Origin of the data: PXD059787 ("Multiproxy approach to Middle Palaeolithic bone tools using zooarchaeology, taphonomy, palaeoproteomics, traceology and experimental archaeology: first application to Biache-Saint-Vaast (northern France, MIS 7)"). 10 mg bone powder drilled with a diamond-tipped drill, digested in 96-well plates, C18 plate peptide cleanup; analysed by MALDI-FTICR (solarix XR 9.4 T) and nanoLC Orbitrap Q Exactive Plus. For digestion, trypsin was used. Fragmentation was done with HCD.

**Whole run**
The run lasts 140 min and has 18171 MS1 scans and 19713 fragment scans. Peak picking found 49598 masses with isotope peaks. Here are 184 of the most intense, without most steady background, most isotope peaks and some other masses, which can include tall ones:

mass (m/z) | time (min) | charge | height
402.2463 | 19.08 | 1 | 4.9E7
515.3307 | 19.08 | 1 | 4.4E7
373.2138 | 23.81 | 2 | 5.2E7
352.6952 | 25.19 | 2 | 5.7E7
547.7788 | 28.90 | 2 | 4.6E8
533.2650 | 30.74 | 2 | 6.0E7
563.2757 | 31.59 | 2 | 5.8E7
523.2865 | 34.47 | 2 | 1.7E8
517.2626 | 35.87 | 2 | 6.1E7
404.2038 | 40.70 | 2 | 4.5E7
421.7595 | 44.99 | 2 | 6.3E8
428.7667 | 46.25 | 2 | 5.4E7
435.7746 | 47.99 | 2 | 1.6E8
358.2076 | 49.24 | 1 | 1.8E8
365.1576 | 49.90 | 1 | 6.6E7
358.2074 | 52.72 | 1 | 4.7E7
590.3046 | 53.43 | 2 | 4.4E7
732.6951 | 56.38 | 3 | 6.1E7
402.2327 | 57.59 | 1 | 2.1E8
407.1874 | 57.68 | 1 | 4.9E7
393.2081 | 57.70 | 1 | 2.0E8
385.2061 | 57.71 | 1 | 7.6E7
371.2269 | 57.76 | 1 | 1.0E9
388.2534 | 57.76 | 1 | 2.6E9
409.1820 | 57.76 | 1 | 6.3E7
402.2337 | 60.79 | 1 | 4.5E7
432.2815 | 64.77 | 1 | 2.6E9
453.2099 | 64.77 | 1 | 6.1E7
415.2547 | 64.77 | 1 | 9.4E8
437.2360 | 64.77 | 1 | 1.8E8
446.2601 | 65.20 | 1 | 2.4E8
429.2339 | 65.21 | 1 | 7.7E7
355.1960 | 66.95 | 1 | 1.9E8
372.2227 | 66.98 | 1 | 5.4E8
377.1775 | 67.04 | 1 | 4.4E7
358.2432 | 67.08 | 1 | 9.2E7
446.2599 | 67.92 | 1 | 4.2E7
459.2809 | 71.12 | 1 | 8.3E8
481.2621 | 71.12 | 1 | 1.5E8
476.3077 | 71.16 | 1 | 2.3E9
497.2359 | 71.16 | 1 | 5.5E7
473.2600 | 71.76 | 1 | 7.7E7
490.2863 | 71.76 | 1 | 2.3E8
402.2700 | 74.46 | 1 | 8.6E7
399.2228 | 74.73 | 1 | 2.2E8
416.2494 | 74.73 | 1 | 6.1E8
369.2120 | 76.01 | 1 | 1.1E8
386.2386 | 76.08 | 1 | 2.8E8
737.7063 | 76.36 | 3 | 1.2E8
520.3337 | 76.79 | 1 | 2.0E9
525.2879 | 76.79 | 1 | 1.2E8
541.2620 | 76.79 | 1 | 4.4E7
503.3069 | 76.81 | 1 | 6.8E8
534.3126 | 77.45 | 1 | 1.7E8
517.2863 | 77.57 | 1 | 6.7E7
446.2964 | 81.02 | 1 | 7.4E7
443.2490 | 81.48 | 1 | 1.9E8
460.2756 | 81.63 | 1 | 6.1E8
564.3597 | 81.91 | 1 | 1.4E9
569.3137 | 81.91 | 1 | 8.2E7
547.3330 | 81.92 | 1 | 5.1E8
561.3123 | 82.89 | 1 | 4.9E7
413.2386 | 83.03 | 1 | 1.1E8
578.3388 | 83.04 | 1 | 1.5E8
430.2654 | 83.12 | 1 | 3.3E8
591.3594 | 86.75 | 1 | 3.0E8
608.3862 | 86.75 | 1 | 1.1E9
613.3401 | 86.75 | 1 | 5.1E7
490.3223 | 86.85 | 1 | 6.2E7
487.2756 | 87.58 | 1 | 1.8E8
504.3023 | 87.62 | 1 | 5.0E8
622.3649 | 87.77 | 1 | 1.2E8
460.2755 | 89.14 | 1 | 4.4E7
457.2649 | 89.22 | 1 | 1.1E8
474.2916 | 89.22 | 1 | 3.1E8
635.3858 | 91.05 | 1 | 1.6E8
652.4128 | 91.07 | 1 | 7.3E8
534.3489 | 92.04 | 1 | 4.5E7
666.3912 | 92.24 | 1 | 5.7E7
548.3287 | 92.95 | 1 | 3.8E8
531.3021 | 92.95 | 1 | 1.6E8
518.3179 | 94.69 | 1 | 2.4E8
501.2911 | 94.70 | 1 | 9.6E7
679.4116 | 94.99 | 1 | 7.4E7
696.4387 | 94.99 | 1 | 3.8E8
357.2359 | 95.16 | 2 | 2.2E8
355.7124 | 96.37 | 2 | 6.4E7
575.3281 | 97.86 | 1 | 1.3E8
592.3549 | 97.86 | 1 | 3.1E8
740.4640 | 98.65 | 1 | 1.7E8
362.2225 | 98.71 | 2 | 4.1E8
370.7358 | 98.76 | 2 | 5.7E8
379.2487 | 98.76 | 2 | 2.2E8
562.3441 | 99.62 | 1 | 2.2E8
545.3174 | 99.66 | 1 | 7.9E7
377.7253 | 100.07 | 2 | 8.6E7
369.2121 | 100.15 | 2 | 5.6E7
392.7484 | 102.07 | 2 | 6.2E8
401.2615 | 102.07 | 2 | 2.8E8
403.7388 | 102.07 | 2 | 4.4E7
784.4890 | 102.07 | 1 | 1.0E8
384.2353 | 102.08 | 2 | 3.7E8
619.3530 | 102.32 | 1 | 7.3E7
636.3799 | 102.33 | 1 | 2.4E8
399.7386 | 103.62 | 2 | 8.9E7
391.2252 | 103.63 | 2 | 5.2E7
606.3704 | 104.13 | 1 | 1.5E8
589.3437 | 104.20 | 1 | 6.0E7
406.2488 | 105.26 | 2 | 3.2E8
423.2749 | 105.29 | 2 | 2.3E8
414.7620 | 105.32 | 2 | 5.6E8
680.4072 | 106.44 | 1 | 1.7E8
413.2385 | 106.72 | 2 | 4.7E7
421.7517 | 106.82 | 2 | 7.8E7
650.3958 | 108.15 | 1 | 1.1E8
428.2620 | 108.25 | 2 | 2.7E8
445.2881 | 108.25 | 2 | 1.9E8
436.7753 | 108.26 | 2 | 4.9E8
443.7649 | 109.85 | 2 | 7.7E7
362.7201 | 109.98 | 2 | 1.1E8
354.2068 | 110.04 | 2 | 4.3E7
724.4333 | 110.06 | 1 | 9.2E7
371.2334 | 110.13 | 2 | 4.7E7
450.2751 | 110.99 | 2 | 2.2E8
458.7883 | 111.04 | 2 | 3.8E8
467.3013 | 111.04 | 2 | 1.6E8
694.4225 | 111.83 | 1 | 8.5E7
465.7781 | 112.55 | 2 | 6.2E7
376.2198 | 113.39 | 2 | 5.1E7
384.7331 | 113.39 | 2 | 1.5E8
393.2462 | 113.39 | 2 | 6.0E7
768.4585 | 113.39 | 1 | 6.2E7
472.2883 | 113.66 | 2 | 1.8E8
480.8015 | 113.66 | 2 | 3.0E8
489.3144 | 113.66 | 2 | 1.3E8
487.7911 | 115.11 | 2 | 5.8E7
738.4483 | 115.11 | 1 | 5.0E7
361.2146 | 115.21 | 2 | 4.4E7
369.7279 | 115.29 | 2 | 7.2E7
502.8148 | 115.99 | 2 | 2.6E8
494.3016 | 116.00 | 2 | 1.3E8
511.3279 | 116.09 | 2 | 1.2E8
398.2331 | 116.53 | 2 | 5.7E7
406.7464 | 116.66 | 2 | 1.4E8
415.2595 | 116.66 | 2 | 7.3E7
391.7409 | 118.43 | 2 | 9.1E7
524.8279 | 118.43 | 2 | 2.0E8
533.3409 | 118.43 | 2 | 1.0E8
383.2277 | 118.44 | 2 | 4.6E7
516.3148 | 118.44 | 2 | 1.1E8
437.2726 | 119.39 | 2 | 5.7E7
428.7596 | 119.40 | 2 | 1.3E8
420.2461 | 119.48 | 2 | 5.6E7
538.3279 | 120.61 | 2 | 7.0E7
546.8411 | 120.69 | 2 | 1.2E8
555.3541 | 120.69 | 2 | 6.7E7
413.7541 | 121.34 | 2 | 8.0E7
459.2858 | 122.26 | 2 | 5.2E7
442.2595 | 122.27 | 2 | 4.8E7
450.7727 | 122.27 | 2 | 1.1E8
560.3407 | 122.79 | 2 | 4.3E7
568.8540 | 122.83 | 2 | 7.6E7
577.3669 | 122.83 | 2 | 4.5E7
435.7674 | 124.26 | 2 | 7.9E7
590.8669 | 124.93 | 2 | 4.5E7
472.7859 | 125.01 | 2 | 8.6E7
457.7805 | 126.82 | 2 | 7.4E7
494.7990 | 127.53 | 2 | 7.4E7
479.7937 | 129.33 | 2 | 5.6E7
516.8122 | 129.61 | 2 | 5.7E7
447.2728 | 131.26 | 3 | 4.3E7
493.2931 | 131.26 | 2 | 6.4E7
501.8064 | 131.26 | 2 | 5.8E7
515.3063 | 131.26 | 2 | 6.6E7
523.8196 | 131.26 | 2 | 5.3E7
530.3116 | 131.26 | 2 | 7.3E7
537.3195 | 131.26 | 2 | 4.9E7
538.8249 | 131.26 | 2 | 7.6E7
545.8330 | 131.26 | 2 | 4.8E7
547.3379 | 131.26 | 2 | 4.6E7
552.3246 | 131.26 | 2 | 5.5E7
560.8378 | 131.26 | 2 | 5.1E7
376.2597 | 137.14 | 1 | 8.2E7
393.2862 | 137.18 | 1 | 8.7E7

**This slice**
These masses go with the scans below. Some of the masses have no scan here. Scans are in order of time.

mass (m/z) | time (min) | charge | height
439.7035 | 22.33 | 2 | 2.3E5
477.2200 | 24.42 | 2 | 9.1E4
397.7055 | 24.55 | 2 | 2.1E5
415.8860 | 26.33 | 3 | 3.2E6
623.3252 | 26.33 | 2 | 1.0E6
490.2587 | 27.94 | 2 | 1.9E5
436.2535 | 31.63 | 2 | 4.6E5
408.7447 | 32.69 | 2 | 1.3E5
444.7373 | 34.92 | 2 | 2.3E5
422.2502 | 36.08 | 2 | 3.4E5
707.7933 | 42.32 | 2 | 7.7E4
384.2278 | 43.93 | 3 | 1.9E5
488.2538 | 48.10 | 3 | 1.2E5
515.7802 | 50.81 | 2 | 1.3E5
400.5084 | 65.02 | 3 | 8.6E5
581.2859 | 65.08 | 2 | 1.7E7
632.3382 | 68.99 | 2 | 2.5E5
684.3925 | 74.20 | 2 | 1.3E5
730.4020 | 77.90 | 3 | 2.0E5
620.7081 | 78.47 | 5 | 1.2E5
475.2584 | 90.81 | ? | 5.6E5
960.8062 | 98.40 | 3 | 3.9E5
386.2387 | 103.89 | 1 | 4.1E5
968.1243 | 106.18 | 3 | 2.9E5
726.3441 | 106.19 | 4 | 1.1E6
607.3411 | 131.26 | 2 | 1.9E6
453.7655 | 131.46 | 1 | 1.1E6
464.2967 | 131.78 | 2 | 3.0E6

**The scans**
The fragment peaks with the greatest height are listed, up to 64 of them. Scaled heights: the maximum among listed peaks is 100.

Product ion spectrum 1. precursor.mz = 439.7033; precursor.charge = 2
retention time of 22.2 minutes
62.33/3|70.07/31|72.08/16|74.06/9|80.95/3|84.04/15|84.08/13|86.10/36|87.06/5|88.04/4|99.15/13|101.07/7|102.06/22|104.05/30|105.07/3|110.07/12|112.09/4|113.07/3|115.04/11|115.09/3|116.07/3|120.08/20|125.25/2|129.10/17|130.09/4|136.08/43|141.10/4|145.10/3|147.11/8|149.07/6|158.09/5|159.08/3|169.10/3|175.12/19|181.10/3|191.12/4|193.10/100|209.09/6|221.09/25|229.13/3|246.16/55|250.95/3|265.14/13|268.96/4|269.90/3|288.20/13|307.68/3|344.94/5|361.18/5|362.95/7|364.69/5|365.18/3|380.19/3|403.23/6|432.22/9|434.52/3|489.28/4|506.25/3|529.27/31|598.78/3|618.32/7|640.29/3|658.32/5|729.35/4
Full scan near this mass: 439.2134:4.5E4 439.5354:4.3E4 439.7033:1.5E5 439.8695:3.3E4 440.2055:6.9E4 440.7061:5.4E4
Proposed sequence: GYEPADAR, 99%
Annotation: 193.10 a2+, 246.16 y2+, 136.08 immonium Y, 70.07 immonium P, 529.27 y5+, 221.09 b2+, 102.06 immonium E, 175.12 y1+, 84.04 immonium E-H2O, 265.14 y5++, 432.22 y4+, 158.09 y1-NH3+, 361.18 y3+, 658.32 y6+, 112.09 immonium R-NH3, 88.04 immonium D, 141.10 int PA-CO, 229.13 y2-NH3+, 169.10 int PA

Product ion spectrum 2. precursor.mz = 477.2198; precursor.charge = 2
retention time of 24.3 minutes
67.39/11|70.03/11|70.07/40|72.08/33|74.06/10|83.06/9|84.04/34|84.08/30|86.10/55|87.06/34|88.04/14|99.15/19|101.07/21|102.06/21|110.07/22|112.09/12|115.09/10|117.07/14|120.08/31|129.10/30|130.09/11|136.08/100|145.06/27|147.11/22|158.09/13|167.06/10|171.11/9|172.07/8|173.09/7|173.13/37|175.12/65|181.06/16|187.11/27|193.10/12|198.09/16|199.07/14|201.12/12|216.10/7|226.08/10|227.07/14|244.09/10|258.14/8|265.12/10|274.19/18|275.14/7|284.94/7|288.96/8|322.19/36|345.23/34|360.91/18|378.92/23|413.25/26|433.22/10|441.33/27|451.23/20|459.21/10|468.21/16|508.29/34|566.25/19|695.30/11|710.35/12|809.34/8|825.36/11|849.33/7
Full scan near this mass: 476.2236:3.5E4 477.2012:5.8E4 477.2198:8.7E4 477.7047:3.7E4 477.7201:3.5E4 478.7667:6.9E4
Proposed sequence: QDSDYAVR, 99%
Annotation: 136.08 immonium Y, 175.12 y1+, 84.04 immonium Q-NH3, 508.29 y4+, 345.23 y3+, 72.08 immonium V, 101.07 a1+, 274.19 y2+, 468.21 parent-H2O++, 227.07 b2-NH3+, 88.04 immonium D, 158.09 y1-NH3+, 112.09 immonium R-NH3, 710.35 y6+, 825.36 y7+, 226.08 b2-H2O+, 244.09 b2+, 216.10 a2+
Likely interfering peptide: SGNEDEFR/2 at m/z 477.20, with 145.06 b2+, 322.19 y2+, 451.23 y3+, 566.25 y4+, 695.30 y5+, 809.34 y6+

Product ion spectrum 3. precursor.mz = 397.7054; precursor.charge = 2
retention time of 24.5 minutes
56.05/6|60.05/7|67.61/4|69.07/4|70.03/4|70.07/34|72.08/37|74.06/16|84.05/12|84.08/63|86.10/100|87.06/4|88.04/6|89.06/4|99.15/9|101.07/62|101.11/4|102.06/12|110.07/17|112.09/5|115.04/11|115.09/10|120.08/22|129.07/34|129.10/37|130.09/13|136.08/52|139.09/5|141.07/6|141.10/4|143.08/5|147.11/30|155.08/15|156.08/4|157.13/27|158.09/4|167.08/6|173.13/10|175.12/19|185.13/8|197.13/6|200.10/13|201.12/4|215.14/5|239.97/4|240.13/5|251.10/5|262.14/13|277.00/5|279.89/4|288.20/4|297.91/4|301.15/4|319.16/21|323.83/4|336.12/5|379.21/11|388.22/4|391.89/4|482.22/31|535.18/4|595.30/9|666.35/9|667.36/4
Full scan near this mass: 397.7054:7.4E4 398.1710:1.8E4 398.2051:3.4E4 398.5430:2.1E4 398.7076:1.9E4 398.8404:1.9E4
Proposed sequence: QALYGDK, 75%; or GAAIYGDK, 10%
More than one sequence is compatible with the scan.
Annotation (top candidate): 86.10 immonium L/I, 84.08 immonium K-NH3, 101.07 a1+, 136.08 immonium Y, 129.10 y1-H2O+, 482.22 y4+, 147.11 y1+, 319.16 y3+, 200.10 b2+, 262.14 y2+, 130.09 y1-NH3+, 84.05 immonium Q-NH3, 595.30 y5+, 666.35 y6+, 88.04 immonium D, 336.12 int YGD, 101.11 immonium K

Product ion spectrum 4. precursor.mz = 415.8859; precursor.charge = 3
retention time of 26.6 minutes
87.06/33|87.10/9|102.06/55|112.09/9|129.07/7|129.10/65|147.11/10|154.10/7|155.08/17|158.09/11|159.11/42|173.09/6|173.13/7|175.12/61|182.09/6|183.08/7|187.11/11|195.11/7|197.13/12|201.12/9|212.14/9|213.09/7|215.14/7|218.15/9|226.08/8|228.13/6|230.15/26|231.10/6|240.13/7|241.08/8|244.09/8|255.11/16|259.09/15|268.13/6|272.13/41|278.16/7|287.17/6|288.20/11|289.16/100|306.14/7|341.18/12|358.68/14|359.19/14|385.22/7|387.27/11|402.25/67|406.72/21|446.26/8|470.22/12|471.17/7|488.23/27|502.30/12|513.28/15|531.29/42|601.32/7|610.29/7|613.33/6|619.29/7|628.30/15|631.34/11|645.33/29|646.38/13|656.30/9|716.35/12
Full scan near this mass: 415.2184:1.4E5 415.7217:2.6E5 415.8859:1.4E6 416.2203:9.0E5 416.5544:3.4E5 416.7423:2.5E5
Proposed sequence: TKEEINELNR, 99%
Annotation: 289.16 y2+, 402.25 y3+, 175.12 y1+, 102.06 immonium E, 531.29 y4+, 272.13 y2-NH3+, 87.06 immonium N, 645.33 y5+, 488.23 b4+, 230.15 b2+, 259.09 int EE, 513.28 y4-H2O+, 628.30 y5-NH3+, 359.19 b3+, 470.22 b4-H2O+, 341.18 b3-H2O+, 158.09 y1-NH3+, 112.09 immonium R-NH3, 212.14 b2-H2O+, 244.09 int NE, 226.08 int NE-H2O, 241.08 int EE-H2O, 601.32 b5+, 385.22 y3-NH3+, 228.13 int IN, 231.10 int EE-CO

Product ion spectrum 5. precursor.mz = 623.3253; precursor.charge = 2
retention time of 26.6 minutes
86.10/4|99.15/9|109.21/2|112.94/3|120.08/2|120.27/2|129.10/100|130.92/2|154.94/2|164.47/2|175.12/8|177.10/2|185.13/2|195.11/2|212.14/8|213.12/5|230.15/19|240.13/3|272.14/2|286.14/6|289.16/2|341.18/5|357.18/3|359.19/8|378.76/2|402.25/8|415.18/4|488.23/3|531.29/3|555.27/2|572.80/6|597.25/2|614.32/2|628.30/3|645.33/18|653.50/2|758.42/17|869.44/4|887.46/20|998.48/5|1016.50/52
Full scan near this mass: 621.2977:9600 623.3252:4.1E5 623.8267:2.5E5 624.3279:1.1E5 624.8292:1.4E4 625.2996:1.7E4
Same neutral mass as scan 4, at another charge and at about the same time. The peaks in common include that scan's b2+, b3+, b4+, y1+, y2+, y3+, y4+ and y5+.
Proposed sequence: TKEEINELNR, 99%
Annotation: 1016.50 y8+, 887.46 y7+, 230.15 b2+, 645.33 y5+, 758.42 y6+, 212.14 b2-H2O+, 359.19 b3+, 175.12 y1+, 402.25 y3+, 572.80 y9++, 998.48 y8-H2O+, 341.18 b3-H2O+, 213.12 b2-NH3+, 86.10 immonium L/I, 869.44 y7-H2O+, 531.29 y4+, 628.30 y5-NH3+, 488.23 b4+, 357.18 int EIN, 289.16 y2+, 614.32 parent-H2O++, 272.14 y2-NH3+

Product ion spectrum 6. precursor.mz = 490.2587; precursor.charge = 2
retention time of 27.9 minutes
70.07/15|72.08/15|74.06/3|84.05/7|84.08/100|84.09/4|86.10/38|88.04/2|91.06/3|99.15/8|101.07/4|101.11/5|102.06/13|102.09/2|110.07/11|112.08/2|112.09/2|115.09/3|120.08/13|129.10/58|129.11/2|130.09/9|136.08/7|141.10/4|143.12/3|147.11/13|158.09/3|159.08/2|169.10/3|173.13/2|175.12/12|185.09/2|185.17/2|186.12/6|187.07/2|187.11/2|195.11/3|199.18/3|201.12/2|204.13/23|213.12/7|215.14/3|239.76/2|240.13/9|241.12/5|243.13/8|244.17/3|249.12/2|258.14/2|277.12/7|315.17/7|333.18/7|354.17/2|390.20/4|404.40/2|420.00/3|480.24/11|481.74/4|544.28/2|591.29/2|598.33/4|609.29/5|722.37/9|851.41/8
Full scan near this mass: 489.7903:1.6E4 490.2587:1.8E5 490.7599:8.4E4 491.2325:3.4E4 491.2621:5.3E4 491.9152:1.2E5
Proposed sequence: KELEFEGK, 99%
Annotation: 84.08 immonium K-NH3, 129.10 y1-H2O+, 86.10 immonium L/I, 204.13 y2+, 147.11 y1+, 120.08 immonium F, 102.06 immonium E, 480.24 y4+, 722.37 y6+, 130.09 y1-NH3+, 240.13 b2-H2O+, 851.41 y7+, 315.17 y3-H2O+, 333.18 y3+, 84.05 immonium E-H2O, 186.12 y2-H2O+, 609.29 y5+, 101.11 a1+, 241.12 b2-NH3+, 390.20 int LEF, 481.74 parent-NH3++, 258.14 b2+, 187.11 y2-NH3+

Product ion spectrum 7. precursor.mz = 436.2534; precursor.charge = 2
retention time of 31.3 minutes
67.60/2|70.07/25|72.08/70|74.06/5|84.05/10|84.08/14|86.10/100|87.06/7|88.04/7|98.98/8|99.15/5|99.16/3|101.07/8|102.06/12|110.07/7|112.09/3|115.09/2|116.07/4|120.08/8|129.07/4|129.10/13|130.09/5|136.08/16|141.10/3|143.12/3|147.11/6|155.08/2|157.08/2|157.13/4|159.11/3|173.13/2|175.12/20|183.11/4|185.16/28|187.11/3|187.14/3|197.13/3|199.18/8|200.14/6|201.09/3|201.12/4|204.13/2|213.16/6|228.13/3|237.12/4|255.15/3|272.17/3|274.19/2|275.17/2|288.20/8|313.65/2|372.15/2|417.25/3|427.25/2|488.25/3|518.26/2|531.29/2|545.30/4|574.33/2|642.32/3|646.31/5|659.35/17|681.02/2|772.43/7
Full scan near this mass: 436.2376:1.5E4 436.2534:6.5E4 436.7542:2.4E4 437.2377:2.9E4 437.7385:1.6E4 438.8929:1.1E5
Proposed sequence: VLNQELR, 85%
Annotation: 86.10 immonium L/I, 72.08 immonium V, 185.16 a2+, 175.12 y1+, 659.35 y5+, 102.06 immonium E, 84.05 immonium E-H2O, 288.20 y2+, 101.07 immonium Q, 87.06 immonium N, 772.43 y6+, 200.14 int LN-CO, 213.16 b2+, 545.30 y4+, 112.09 immonium R-NH3, 228.13 int LN, 417.25 y3+, 642.32 y5-NH3+, 427.25 parent-H2O++

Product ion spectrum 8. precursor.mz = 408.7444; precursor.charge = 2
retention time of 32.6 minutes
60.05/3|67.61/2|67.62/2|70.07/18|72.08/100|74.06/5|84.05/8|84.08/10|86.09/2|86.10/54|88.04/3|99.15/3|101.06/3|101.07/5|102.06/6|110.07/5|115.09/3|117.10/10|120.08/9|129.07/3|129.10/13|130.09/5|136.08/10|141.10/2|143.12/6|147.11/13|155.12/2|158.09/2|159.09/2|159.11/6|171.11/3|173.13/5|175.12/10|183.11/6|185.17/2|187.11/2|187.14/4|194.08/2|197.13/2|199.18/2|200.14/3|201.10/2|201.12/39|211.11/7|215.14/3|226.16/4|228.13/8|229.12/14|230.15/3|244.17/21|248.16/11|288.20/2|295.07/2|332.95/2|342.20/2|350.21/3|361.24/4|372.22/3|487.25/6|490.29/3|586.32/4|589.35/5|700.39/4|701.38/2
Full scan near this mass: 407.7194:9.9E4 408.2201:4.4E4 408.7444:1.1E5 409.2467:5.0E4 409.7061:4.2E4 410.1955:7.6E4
Proposed sequence: VQVEITK, 99%
Annotation: 72.08 immonium V, 86.10 immonium L/I, 201.12 int VE-CO, 229.12 int VE, 147.11 y1+, 129.10 y1-H2O+, 248.16 y2+, 84.08 immonium K-NH3, 84.05 immonium E-H2O, 228.13 b2+, 211.11 b2-NH3+, 102.06 immonium E, 74.06 immonium T, 130.09 y1-NH3+, 589.35 y5+, 101.07 immonium Q, 187.14 int IT-CO, 361.24 y3+, 700.39 y6-NH3+, 200.14 a2+, 350.21 y6-H2O++, 490.29 y4+, 215.14 int IT, 230.15 y2-H2O+, 342.20 int VEI, 197.13 int IT-H2O

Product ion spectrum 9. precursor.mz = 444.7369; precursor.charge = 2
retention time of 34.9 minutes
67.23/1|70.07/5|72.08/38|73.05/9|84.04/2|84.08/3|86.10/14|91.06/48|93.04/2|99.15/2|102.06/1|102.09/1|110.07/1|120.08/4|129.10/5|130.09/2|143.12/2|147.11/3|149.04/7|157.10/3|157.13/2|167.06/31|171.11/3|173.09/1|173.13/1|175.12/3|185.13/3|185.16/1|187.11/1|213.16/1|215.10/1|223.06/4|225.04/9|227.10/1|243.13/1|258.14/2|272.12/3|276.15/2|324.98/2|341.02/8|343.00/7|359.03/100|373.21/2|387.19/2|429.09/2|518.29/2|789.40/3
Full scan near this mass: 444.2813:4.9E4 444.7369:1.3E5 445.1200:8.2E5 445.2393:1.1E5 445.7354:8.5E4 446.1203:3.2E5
Proposed sequence: VGDVIEEK, 99%
Annotation: 72.08 immonium V, 86.10 immonium L/I, 129.10 a2+, 272.12 b3+, 147.11 y1+, 84.08 immonium K-NH3, 157.10 b2+, 789.40 y7+, 258.14 y2-H2O+, 276.15 y2+, 84.04 immonium E-H2O, 387.19 y3-H2O+, 130.09 y1-NH3+, 102.06 immonium E

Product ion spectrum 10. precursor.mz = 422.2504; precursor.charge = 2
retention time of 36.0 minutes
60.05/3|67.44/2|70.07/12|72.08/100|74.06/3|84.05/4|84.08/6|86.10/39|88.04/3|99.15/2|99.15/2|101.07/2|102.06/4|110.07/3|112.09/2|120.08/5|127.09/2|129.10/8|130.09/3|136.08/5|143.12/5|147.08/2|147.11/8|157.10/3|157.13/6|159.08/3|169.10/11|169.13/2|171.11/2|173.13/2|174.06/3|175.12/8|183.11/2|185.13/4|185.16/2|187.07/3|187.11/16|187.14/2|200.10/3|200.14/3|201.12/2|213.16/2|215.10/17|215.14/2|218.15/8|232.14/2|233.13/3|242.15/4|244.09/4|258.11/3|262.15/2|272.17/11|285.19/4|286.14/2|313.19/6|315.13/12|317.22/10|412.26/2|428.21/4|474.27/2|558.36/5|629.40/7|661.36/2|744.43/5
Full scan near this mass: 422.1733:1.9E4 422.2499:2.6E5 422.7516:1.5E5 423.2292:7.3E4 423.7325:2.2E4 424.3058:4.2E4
Proposed sequence: VDAGAIVAK, 99%
Annotation: 72.08 immonium V, 86.10 immonium L/I, 215.10 b2+, 187.11 a2+, 315.13 int DAGA, 317.22 y3+, 129.10 y1-H2O+, 218.15 y2+, 147.11 y1+, 629.40 y7+, 84.08 immonium K-NH3, 313.19 int AGAI, 157.13 int AI-CO, 744.43 y8+, 143.12 int VA-CO, 558.36 y6+, 185.13 int AI, 244.09 int DAG, 242.15 int GAI, 200.10 int AGA, 200.14 y2-H2O+, 159.08 int DA-CO, 187.07 int DA, 130.09 y1-NH3+, 88.04 immonium D, 286.14 b3+, 171.11 int VA, 201.12 y2-NH3+, 185.16 int IV-CO, 213.16 int IV

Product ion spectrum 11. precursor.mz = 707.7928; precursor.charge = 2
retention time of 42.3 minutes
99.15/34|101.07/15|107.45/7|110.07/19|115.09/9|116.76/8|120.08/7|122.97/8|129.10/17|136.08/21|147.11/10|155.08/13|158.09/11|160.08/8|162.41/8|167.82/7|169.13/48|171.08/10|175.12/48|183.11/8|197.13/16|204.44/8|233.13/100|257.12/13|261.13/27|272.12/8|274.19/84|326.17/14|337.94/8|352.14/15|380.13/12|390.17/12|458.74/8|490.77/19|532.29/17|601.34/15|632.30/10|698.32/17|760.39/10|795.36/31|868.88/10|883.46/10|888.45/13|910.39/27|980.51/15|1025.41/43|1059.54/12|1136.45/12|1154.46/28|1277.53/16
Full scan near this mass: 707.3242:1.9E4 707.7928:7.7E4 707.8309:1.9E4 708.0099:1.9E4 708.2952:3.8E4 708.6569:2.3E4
Proposed sequence: M(+15.99)LEDDYNEDVR, 99%
Annotation: 233.13 a2+, 274.19 y2+, 175.12 y1+, 1025.41 y8+, 795.36 y6+, 1154.46 y9+, 910.39 y7+, 261.13 b2+, 136.08 immonium Y, 197.13 b2-CH4SO+, 326.17 b3-CH4SO+, 390.17 b3+, 1136.45 y9-H2O+, 158.09 y1-NH3+, 632.30 y5+

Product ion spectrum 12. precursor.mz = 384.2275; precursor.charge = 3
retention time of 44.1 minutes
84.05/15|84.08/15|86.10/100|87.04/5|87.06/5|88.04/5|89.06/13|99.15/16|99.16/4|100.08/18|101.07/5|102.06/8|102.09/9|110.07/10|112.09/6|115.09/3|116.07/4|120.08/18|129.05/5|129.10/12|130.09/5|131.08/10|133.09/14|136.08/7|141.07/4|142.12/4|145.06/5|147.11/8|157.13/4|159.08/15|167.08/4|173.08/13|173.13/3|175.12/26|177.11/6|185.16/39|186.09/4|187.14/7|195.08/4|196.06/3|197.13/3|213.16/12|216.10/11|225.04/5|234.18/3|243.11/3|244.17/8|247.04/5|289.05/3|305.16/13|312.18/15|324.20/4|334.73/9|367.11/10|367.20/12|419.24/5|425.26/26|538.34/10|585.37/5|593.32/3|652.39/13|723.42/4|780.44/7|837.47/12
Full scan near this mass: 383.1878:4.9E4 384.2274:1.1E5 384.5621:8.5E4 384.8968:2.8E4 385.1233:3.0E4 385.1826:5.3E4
Proposed sequence: VLTGGANILHR, 99%
Annotation: 86.10 immonium L/I, 185.16 a2+, 175.12 y1+, 425.26 y3+, 312.18 y2+, 159.08 int TG, 652.39 y5+, 837.47 y8+, 213.16 b2+, 216.10 int TGG, 131.08 int TG-CO, 110.07 immonium H, 538.34 y4+, 780.44 y7+, 112.09 immonium R-NH3, 419.24 y8++, 87.06 immonium N, 141.07 int TG-H2O, 723.42 y6+, 186.09 int AN, 243.11 int GAN

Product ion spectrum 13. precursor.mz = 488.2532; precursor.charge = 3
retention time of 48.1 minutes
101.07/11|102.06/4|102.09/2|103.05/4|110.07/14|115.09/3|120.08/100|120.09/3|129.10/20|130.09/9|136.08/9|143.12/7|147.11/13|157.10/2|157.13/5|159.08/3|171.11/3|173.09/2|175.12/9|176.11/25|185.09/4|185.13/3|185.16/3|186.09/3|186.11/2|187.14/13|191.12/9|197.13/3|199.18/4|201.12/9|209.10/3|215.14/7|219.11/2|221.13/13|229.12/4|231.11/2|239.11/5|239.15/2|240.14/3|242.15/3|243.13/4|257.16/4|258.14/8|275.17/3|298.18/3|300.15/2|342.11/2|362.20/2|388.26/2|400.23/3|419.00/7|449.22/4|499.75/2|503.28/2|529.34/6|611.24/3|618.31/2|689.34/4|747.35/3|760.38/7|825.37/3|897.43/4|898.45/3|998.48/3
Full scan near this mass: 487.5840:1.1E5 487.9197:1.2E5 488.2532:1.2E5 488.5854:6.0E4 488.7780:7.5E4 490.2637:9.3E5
Proposed sequence: FTTLTHAADDLQK picked at isotope +2, 99%
Annotation: 120.08 immonium F, 129.10 y1-H2O+, 110.07 immonium H, 221.13 a2+, 147.11 y1+, 187.14 int TL-CO, 101.07 immonium Q, 130.09 y1-NH3+, 201.12 int DL-CO, 258.14 y2-NH3+, 215.14 int TL, 760.38 y7+, 239.11 int TH, 689.34 y6+, 243.13 y4-H2O++, 449.22 y8++, 257.16 y2-H2O+, 229.12 int DL, 897.43 y8+, 275.17 y2+, 998.48 y9+, 197.13 int TL-H2O, 209.10 int HA, 242.15 int LQ, 618.31 y5+, 231.11 b2-H2O+, 503.28 y4+, 499.75 y9++, 388.26 y3+

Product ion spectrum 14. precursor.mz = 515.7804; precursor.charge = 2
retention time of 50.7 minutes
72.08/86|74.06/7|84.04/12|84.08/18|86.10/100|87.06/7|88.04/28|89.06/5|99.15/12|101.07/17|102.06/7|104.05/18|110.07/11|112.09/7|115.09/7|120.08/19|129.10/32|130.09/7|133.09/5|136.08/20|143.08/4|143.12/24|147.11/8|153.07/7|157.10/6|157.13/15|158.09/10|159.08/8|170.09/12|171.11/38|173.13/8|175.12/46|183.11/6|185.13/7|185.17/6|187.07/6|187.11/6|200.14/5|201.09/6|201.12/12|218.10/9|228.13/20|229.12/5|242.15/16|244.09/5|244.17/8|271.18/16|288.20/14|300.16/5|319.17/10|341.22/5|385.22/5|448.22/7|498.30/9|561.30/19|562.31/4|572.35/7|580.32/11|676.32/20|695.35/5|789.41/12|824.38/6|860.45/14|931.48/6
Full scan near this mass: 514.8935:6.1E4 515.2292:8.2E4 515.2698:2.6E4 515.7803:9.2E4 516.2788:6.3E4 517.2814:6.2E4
Proposed sequence: VAALDLESGR, 99%
Annotation: 86.10 immonium L/I, 72.08 immonium V, 175.12 y1+, 171.11 b2+, 88.04 immonium D, 143.12 a2+, 676.32 y6+, 561.30 y5+, 242.15 b3+, 157.13 int AL-CO, 860.45 y8+, 201.12 int LD-CO, 789.41 y7+, 84.04 immonium E-H2O, 319.17 y3+, 158.09 y1-NH3+, 448.22 y4+, 102.06 immonium E, 115.09 int AA-CO, 185.13 int AL, 112.09 immonium R-NH3, 931.48 y9+, 300.16 int ALD, 229.12 int LD, 143.08 int AA

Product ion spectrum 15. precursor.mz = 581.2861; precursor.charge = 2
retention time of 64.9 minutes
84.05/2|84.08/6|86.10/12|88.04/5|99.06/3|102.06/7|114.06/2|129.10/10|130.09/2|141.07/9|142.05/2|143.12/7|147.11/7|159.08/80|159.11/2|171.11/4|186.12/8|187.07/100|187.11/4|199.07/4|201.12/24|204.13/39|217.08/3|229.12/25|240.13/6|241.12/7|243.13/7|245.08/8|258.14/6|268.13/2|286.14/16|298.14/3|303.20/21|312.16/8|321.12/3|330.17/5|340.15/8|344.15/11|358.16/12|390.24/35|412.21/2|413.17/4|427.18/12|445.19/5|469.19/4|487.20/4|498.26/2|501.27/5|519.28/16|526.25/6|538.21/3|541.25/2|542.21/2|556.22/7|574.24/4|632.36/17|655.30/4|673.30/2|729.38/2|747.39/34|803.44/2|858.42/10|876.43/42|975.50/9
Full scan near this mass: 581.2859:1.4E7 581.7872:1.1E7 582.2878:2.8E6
Proposed sequence: DAVEDLESVGK, 99%
Annotation: 187.07 b2+, 159.08 a2+, 876.43 y8+, 204.13 y2+, 390.24 y4+, 747.39 y7+, 229.12 int VE, 201.12 int VE-CO, 303.20 y3+, 632.36 y6+, 519.28 y5+, 286.14 b3+, 86.10 immonium L/I, 358.16 int EDL, 344.15 int VED, 858.42 y8-H2O+, 129.10 y1-H2O+, 975.50 y9+, 245.08 int ED, 340.15 int EDL-H2O, 186.12 y2-H2O+, 312.16 int LES-H2O, 143.12 int AV-CO, 243.13 int LE, 102.06 immonium E, 147.11 y1+, 84.08 immonium K-NH3, 258.14 a3+, 88.04 a1+, 445.19 int DLES, 501.27 y5-H2O+, 330.17 int LES, 487.20 int EDLE, 171.11 int AV, 187.11 y2-NH3+, 199.07 int ES-H2O, 217.08 int ES, 130.09 y1-NH3+, 268.13 b3-H2O+, 84.05 immonium E-H2O, 729.38 y7-H2O+

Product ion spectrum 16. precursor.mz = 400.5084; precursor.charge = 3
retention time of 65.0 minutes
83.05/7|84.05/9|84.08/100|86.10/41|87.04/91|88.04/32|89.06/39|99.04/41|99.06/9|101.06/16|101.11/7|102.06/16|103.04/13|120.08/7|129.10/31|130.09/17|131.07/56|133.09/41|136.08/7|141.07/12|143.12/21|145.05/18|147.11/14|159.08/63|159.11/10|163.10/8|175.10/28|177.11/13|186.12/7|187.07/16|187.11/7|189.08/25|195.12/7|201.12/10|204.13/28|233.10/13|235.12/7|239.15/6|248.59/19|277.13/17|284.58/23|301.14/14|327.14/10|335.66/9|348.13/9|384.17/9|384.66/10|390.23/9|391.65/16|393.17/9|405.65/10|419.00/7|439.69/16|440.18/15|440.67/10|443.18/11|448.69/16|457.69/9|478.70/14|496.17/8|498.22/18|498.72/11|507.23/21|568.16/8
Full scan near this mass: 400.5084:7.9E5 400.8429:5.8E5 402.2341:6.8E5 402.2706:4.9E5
Compared with scan 15, the neutral mass is about 37.95 Da heavier. Recurring here: that scan's b2+, y1+, y2+ and y4+.
Proposed sequence: DAVEDLESVGK and a calcium ion in place of two protons (+37.947 Da), position not fixed by the fragments, 90%
Annotation: 84.08 immonium K-NH3, 159.08 a2+, 86.10 immonium L/I, 88.04 a1+, 129.10 y1-H2O+, 204.13 y2+, 507.23 y9++, 498.22 y9-H2O++, 130.09 y1-NH3+, 448.69 y8-H2O++, 187.07 b2+, 102.06 immonium E, 147.11 y1+, 498.72 y9-NH3++, 384.66 y7-NH3++, 84.05 immonium E-H2O, 393.17 y7++, 457.69 y8++, 384.17 y7-H2O++, 390.23 y4+, 568.16 b5+, 187.11 y2-NH3+, 101.11 immonium K, 186.12 y2-H2O+

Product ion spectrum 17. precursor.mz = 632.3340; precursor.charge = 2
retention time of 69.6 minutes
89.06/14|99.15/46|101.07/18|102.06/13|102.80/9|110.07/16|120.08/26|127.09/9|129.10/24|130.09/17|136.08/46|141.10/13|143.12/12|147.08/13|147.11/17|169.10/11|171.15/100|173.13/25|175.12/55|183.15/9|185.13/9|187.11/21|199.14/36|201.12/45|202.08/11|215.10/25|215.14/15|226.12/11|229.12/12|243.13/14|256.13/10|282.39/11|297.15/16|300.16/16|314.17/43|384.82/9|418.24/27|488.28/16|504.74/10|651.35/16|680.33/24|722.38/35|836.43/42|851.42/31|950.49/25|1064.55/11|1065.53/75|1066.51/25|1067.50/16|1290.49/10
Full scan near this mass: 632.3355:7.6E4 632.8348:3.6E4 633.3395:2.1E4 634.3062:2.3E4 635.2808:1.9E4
Proposed sequence: VVDVEAYALER, 99%
Annotation: 171.15 a2+, 1065.53 y9+, 175.12 y1+, 136.08 immonium Y, 201.12 int VE-CO, 314.17 b3+, 199.14 b2+, 722.38 y6+, 851.42 y7+, 950.49 y8+, 215.10 int VD, 187.11 int VD-CO, 488.28 y4+, 651.35 y5+, 300.16 int VEA, 215.14 int LE-CO, 243.13 int LE, 102.06 immonium E, 229.12 int VE, 185.13 int AL

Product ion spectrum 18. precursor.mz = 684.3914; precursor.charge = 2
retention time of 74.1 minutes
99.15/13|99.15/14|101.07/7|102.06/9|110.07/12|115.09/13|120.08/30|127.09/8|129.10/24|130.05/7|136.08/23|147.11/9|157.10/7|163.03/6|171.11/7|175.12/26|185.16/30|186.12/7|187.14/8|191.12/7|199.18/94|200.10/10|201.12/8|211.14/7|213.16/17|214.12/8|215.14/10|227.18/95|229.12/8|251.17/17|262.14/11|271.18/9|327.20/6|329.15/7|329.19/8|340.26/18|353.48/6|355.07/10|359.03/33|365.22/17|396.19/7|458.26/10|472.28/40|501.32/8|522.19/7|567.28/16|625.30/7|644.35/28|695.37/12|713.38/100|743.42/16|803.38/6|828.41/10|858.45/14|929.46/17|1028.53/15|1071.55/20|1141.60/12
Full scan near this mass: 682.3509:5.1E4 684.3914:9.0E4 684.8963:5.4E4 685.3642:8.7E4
Proposed sequence: IIIVTDPGSPLDK, 99%
Annotation: 713.38 y7+, 227.18 b2+, 199.18 a2+, 472.28 y4+, 185.16 int IV-CO, 129.10 y1-H2O+, 340.26 b3+, 213.16 int IV, 929.46 y9+, 567.28 int PGSPLD, 1028.53 y10+, 695.37 y7-H2O+, 1141.60 y11+, 262.14 y2+, 828.41 y8+, 147.11 y1+, 229.12 int LD, 201.12 int VT, 211.14 int PL

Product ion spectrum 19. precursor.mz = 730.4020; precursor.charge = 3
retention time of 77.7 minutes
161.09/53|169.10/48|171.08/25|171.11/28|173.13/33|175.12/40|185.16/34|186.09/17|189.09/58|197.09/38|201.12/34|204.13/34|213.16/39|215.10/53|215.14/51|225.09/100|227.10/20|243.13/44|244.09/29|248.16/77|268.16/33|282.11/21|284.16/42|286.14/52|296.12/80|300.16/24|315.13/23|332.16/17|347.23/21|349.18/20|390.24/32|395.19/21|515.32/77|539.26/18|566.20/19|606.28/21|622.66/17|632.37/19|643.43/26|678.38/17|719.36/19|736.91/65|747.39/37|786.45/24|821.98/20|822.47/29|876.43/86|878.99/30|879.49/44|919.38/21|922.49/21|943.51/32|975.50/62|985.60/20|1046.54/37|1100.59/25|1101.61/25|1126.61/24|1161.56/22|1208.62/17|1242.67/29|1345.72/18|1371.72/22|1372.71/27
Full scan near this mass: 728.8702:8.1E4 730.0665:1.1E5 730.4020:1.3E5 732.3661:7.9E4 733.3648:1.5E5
Proposed sequence: TSIENAVPRPVTPFYPAVTK picked at isotope +2, 99%
Annotation: 515.32 y5+, 248.16 y2+, 736.91 y13++, 189.09 b2+, 161.09 a2+, 879.49 y16++ 13C, 284.16 b3-H2O+, 201.12 y4-NH3++, 268.16 int AVP, 943.51 y17++, 878.99 y16++, 171.08 b2-H2O+, 786.45 y14++, 922.49 y8+, 347.23 y3+, 821.98 y15++, 1345.72 b13-NH3+, 332.16 int YPA, 678.38 y6+

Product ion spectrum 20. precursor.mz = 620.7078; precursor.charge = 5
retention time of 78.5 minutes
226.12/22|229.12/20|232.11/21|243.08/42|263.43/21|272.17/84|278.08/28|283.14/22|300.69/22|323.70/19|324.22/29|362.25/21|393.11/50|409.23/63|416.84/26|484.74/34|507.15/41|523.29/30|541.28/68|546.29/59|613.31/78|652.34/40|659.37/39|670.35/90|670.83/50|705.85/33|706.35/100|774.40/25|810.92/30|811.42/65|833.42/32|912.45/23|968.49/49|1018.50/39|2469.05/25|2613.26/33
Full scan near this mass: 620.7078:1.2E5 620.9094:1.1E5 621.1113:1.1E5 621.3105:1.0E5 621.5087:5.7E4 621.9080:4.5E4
Proposed sequence: TPPAGVFYQGWSATPITN(+0.98)GALGHDIHHPR picked at isotope +1, 85%
Annotation: 670.35 b7+, 272.17 y2+, 541.28 y9++, 409.23 y3+, 546.29 y4+, 968.49 y8+, 652.34 b7-H2O+, 1018.50 b10+, 659.37 y5+, 484.74 y8++, 833.42 b8+, 523.29 b6+, 774.40 y6+, 226.12 int PAG, 229.12 int DI

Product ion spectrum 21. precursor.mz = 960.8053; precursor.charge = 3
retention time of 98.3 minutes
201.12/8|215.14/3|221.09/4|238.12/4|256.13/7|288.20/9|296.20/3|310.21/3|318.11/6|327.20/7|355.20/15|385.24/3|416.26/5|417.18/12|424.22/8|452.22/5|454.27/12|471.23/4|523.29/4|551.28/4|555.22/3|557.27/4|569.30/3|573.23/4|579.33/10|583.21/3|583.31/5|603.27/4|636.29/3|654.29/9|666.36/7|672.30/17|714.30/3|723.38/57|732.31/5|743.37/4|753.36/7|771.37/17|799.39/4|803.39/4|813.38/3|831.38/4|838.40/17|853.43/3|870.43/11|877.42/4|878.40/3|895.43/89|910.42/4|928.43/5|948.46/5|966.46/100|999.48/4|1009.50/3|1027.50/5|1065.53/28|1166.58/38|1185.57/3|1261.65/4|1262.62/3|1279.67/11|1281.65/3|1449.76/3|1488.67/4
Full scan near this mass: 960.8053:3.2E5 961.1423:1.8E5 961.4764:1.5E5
Proposed sequence: VDW(+15.99)PSAVVEGGSSGSGLLTVAGDGSYQLR, 70%
Annotation: 966.46 y9+, 895.43 y8+, 723.38 y6+, 1166.58 y11+, 1065.53 y10+, 672.30 b6+, 771.37 b7+, 838.40 y7+, 355.20 int PSAV, 417.18 b3+, 454.27 int PSAVV, 1279.67 y12+, 870.43 b8+, 579.33 y4+, 654.29 b6-H2O+, 288.20 y2+, 201.12 int TV, 256.13 int PSA, 753.36 b7-H2O+, 666.36 y5+, 318.11 int DW(+15.99), 416.26 y3+, 948.46 y9-H2O+, 583.31 int PSAVVE, 877.42 y8-H2O+, 743.37 a7+, 1488.67 b16+, 1261.65 y12-H2O+, 999.48 b9+, 1449.76 y14+, 878.40 y8-NH3+, 385.24 int GLLT, 215.14 int LT

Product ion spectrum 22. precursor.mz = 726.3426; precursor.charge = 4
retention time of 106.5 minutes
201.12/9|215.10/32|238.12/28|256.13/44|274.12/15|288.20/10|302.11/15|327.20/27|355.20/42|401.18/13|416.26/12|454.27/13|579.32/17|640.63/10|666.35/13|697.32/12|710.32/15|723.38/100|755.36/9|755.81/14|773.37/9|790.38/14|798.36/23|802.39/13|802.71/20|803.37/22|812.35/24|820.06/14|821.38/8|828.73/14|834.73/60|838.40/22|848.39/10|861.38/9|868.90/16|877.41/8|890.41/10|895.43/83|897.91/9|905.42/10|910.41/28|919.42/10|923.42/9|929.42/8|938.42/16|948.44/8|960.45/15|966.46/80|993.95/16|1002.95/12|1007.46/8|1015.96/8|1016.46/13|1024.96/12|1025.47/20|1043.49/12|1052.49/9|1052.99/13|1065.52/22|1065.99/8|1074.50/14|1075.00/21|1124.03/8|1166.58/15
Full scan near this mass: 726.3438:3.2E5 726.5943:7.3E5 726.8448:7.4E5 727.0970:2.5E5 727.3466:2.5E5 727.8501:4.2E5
Proposed sequence: VDWPSAVVEGGSSGSGLLTVAGDGSYQLR with a calcium ion in place of two protons (+37.947 Da); the site is not settled, 90%
Annotation: 723.38 y6+, 895.43 y8+, 966.46 y9+, 256.13 int PSA, 355.20 int PSAV, 215.10 b2+, 238.12 int PSA-H2O, 1065.52 y10+, 838.40 y7+, 1075.00 y22++ 13C, 579.32 y4+, 1166.58 y11+, 302.11 int DW, 274.12 int DW-CO, 1074.50 y22++, 401.18 b3+, 454.27 int PSAVV, 666.35 y5+, 1016.46 y21-NH3++, 416.26 y3+, 1024.96 y21++, 288.20 y2+, 755.36 b7+, 201.12 int TV, 821.38 y7-NH3+, 877.41 y8-H2O+, 1015.96 y21-H2O++, 1124.03 y23++, 1065.99 y22-NH3++, 948.44 y9-H2O+

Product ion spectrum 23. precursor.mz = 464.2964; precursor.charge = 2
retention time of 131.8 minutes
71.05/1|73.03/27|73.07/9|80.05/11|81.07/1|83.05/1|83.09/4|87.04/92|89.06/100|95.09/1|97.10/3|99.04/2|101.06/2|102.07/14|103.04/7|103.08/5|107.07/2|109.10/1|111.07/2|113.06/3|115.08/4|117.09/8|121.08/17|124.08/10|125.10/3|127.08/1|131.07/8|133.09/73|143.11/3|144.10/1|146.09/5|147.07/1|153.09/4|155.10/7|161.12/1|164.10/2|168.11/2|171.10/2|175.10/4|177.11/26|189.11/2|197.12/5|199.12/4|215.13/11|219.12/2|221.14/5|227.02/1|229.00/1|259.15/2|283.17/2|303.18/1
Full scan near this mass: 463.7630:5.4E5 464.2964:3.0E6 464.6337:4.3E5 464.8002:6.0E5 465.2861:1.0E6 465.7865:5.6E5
Proposed sequence: no confident match

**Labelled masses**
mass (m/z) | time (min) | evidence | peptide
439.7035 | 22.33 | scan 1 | GYEPADAR
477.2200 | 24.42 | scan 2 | QDSDYAVR
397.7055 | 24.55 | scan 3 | QALYGDK (uncertain)
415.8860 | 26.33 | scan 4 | TKEEINELNR
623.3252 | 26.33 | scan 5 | TKEEINELNR
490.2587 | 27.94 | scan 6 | KELEFEGK
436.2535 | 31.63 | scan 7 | VLNQELR
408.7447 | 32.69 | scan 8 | VQVEITK
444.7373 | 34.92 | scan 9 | VGDVIEEK
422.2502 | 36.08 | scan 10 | VDAGAIVAK
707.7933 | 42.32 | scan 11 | M(+15.99)LEDDYNEDVR
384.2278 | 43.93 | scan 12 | VLTGGANILHR
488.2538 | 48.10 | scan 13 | FTTLTHAADDLQK picked at isotope +2
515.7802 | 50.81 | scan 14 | VAALDLESGR
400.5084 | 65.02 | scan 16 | DAVEDLESVGK with a calcium ion in place of two protons (+37.947 Da); the site is not settled
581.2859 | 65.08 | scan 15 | DAVEDLESVGK
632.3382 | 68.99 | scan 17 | VVDVEAYALER
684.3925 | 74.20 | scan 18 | IIIVTDPGSPLDK
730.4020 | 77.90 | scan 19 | TSIENAVPRPVTPFYPAVTK picked at isotope +2
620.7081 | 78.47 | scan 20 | TPPAGVFYQGWSATPITN(+0.98)GALGHDIHHPR picked at isotope +1
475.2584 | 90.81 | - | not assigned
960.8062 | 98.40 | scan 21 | VDW(+15.99)PSAVVEGGSSGSGLLTVAGDGSYQLR (uncertain)
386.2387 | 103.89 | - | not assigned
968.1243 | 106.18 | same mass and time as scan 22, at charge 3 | VDWPSAVVEGGSSGSGLLTVAGDGSYQLR plus a calcium ion in place of two protons (+37.947 Da), site not determined
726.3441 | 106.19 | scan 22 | VDWPSAVVEGGSSGSGLLTVAGDGSYQLR with a calcium ion in place of two protons (+37.947 Da) (unlocalised)
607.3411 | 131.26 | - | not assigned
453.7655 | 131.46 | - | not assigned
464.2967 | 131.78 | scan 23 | not assigned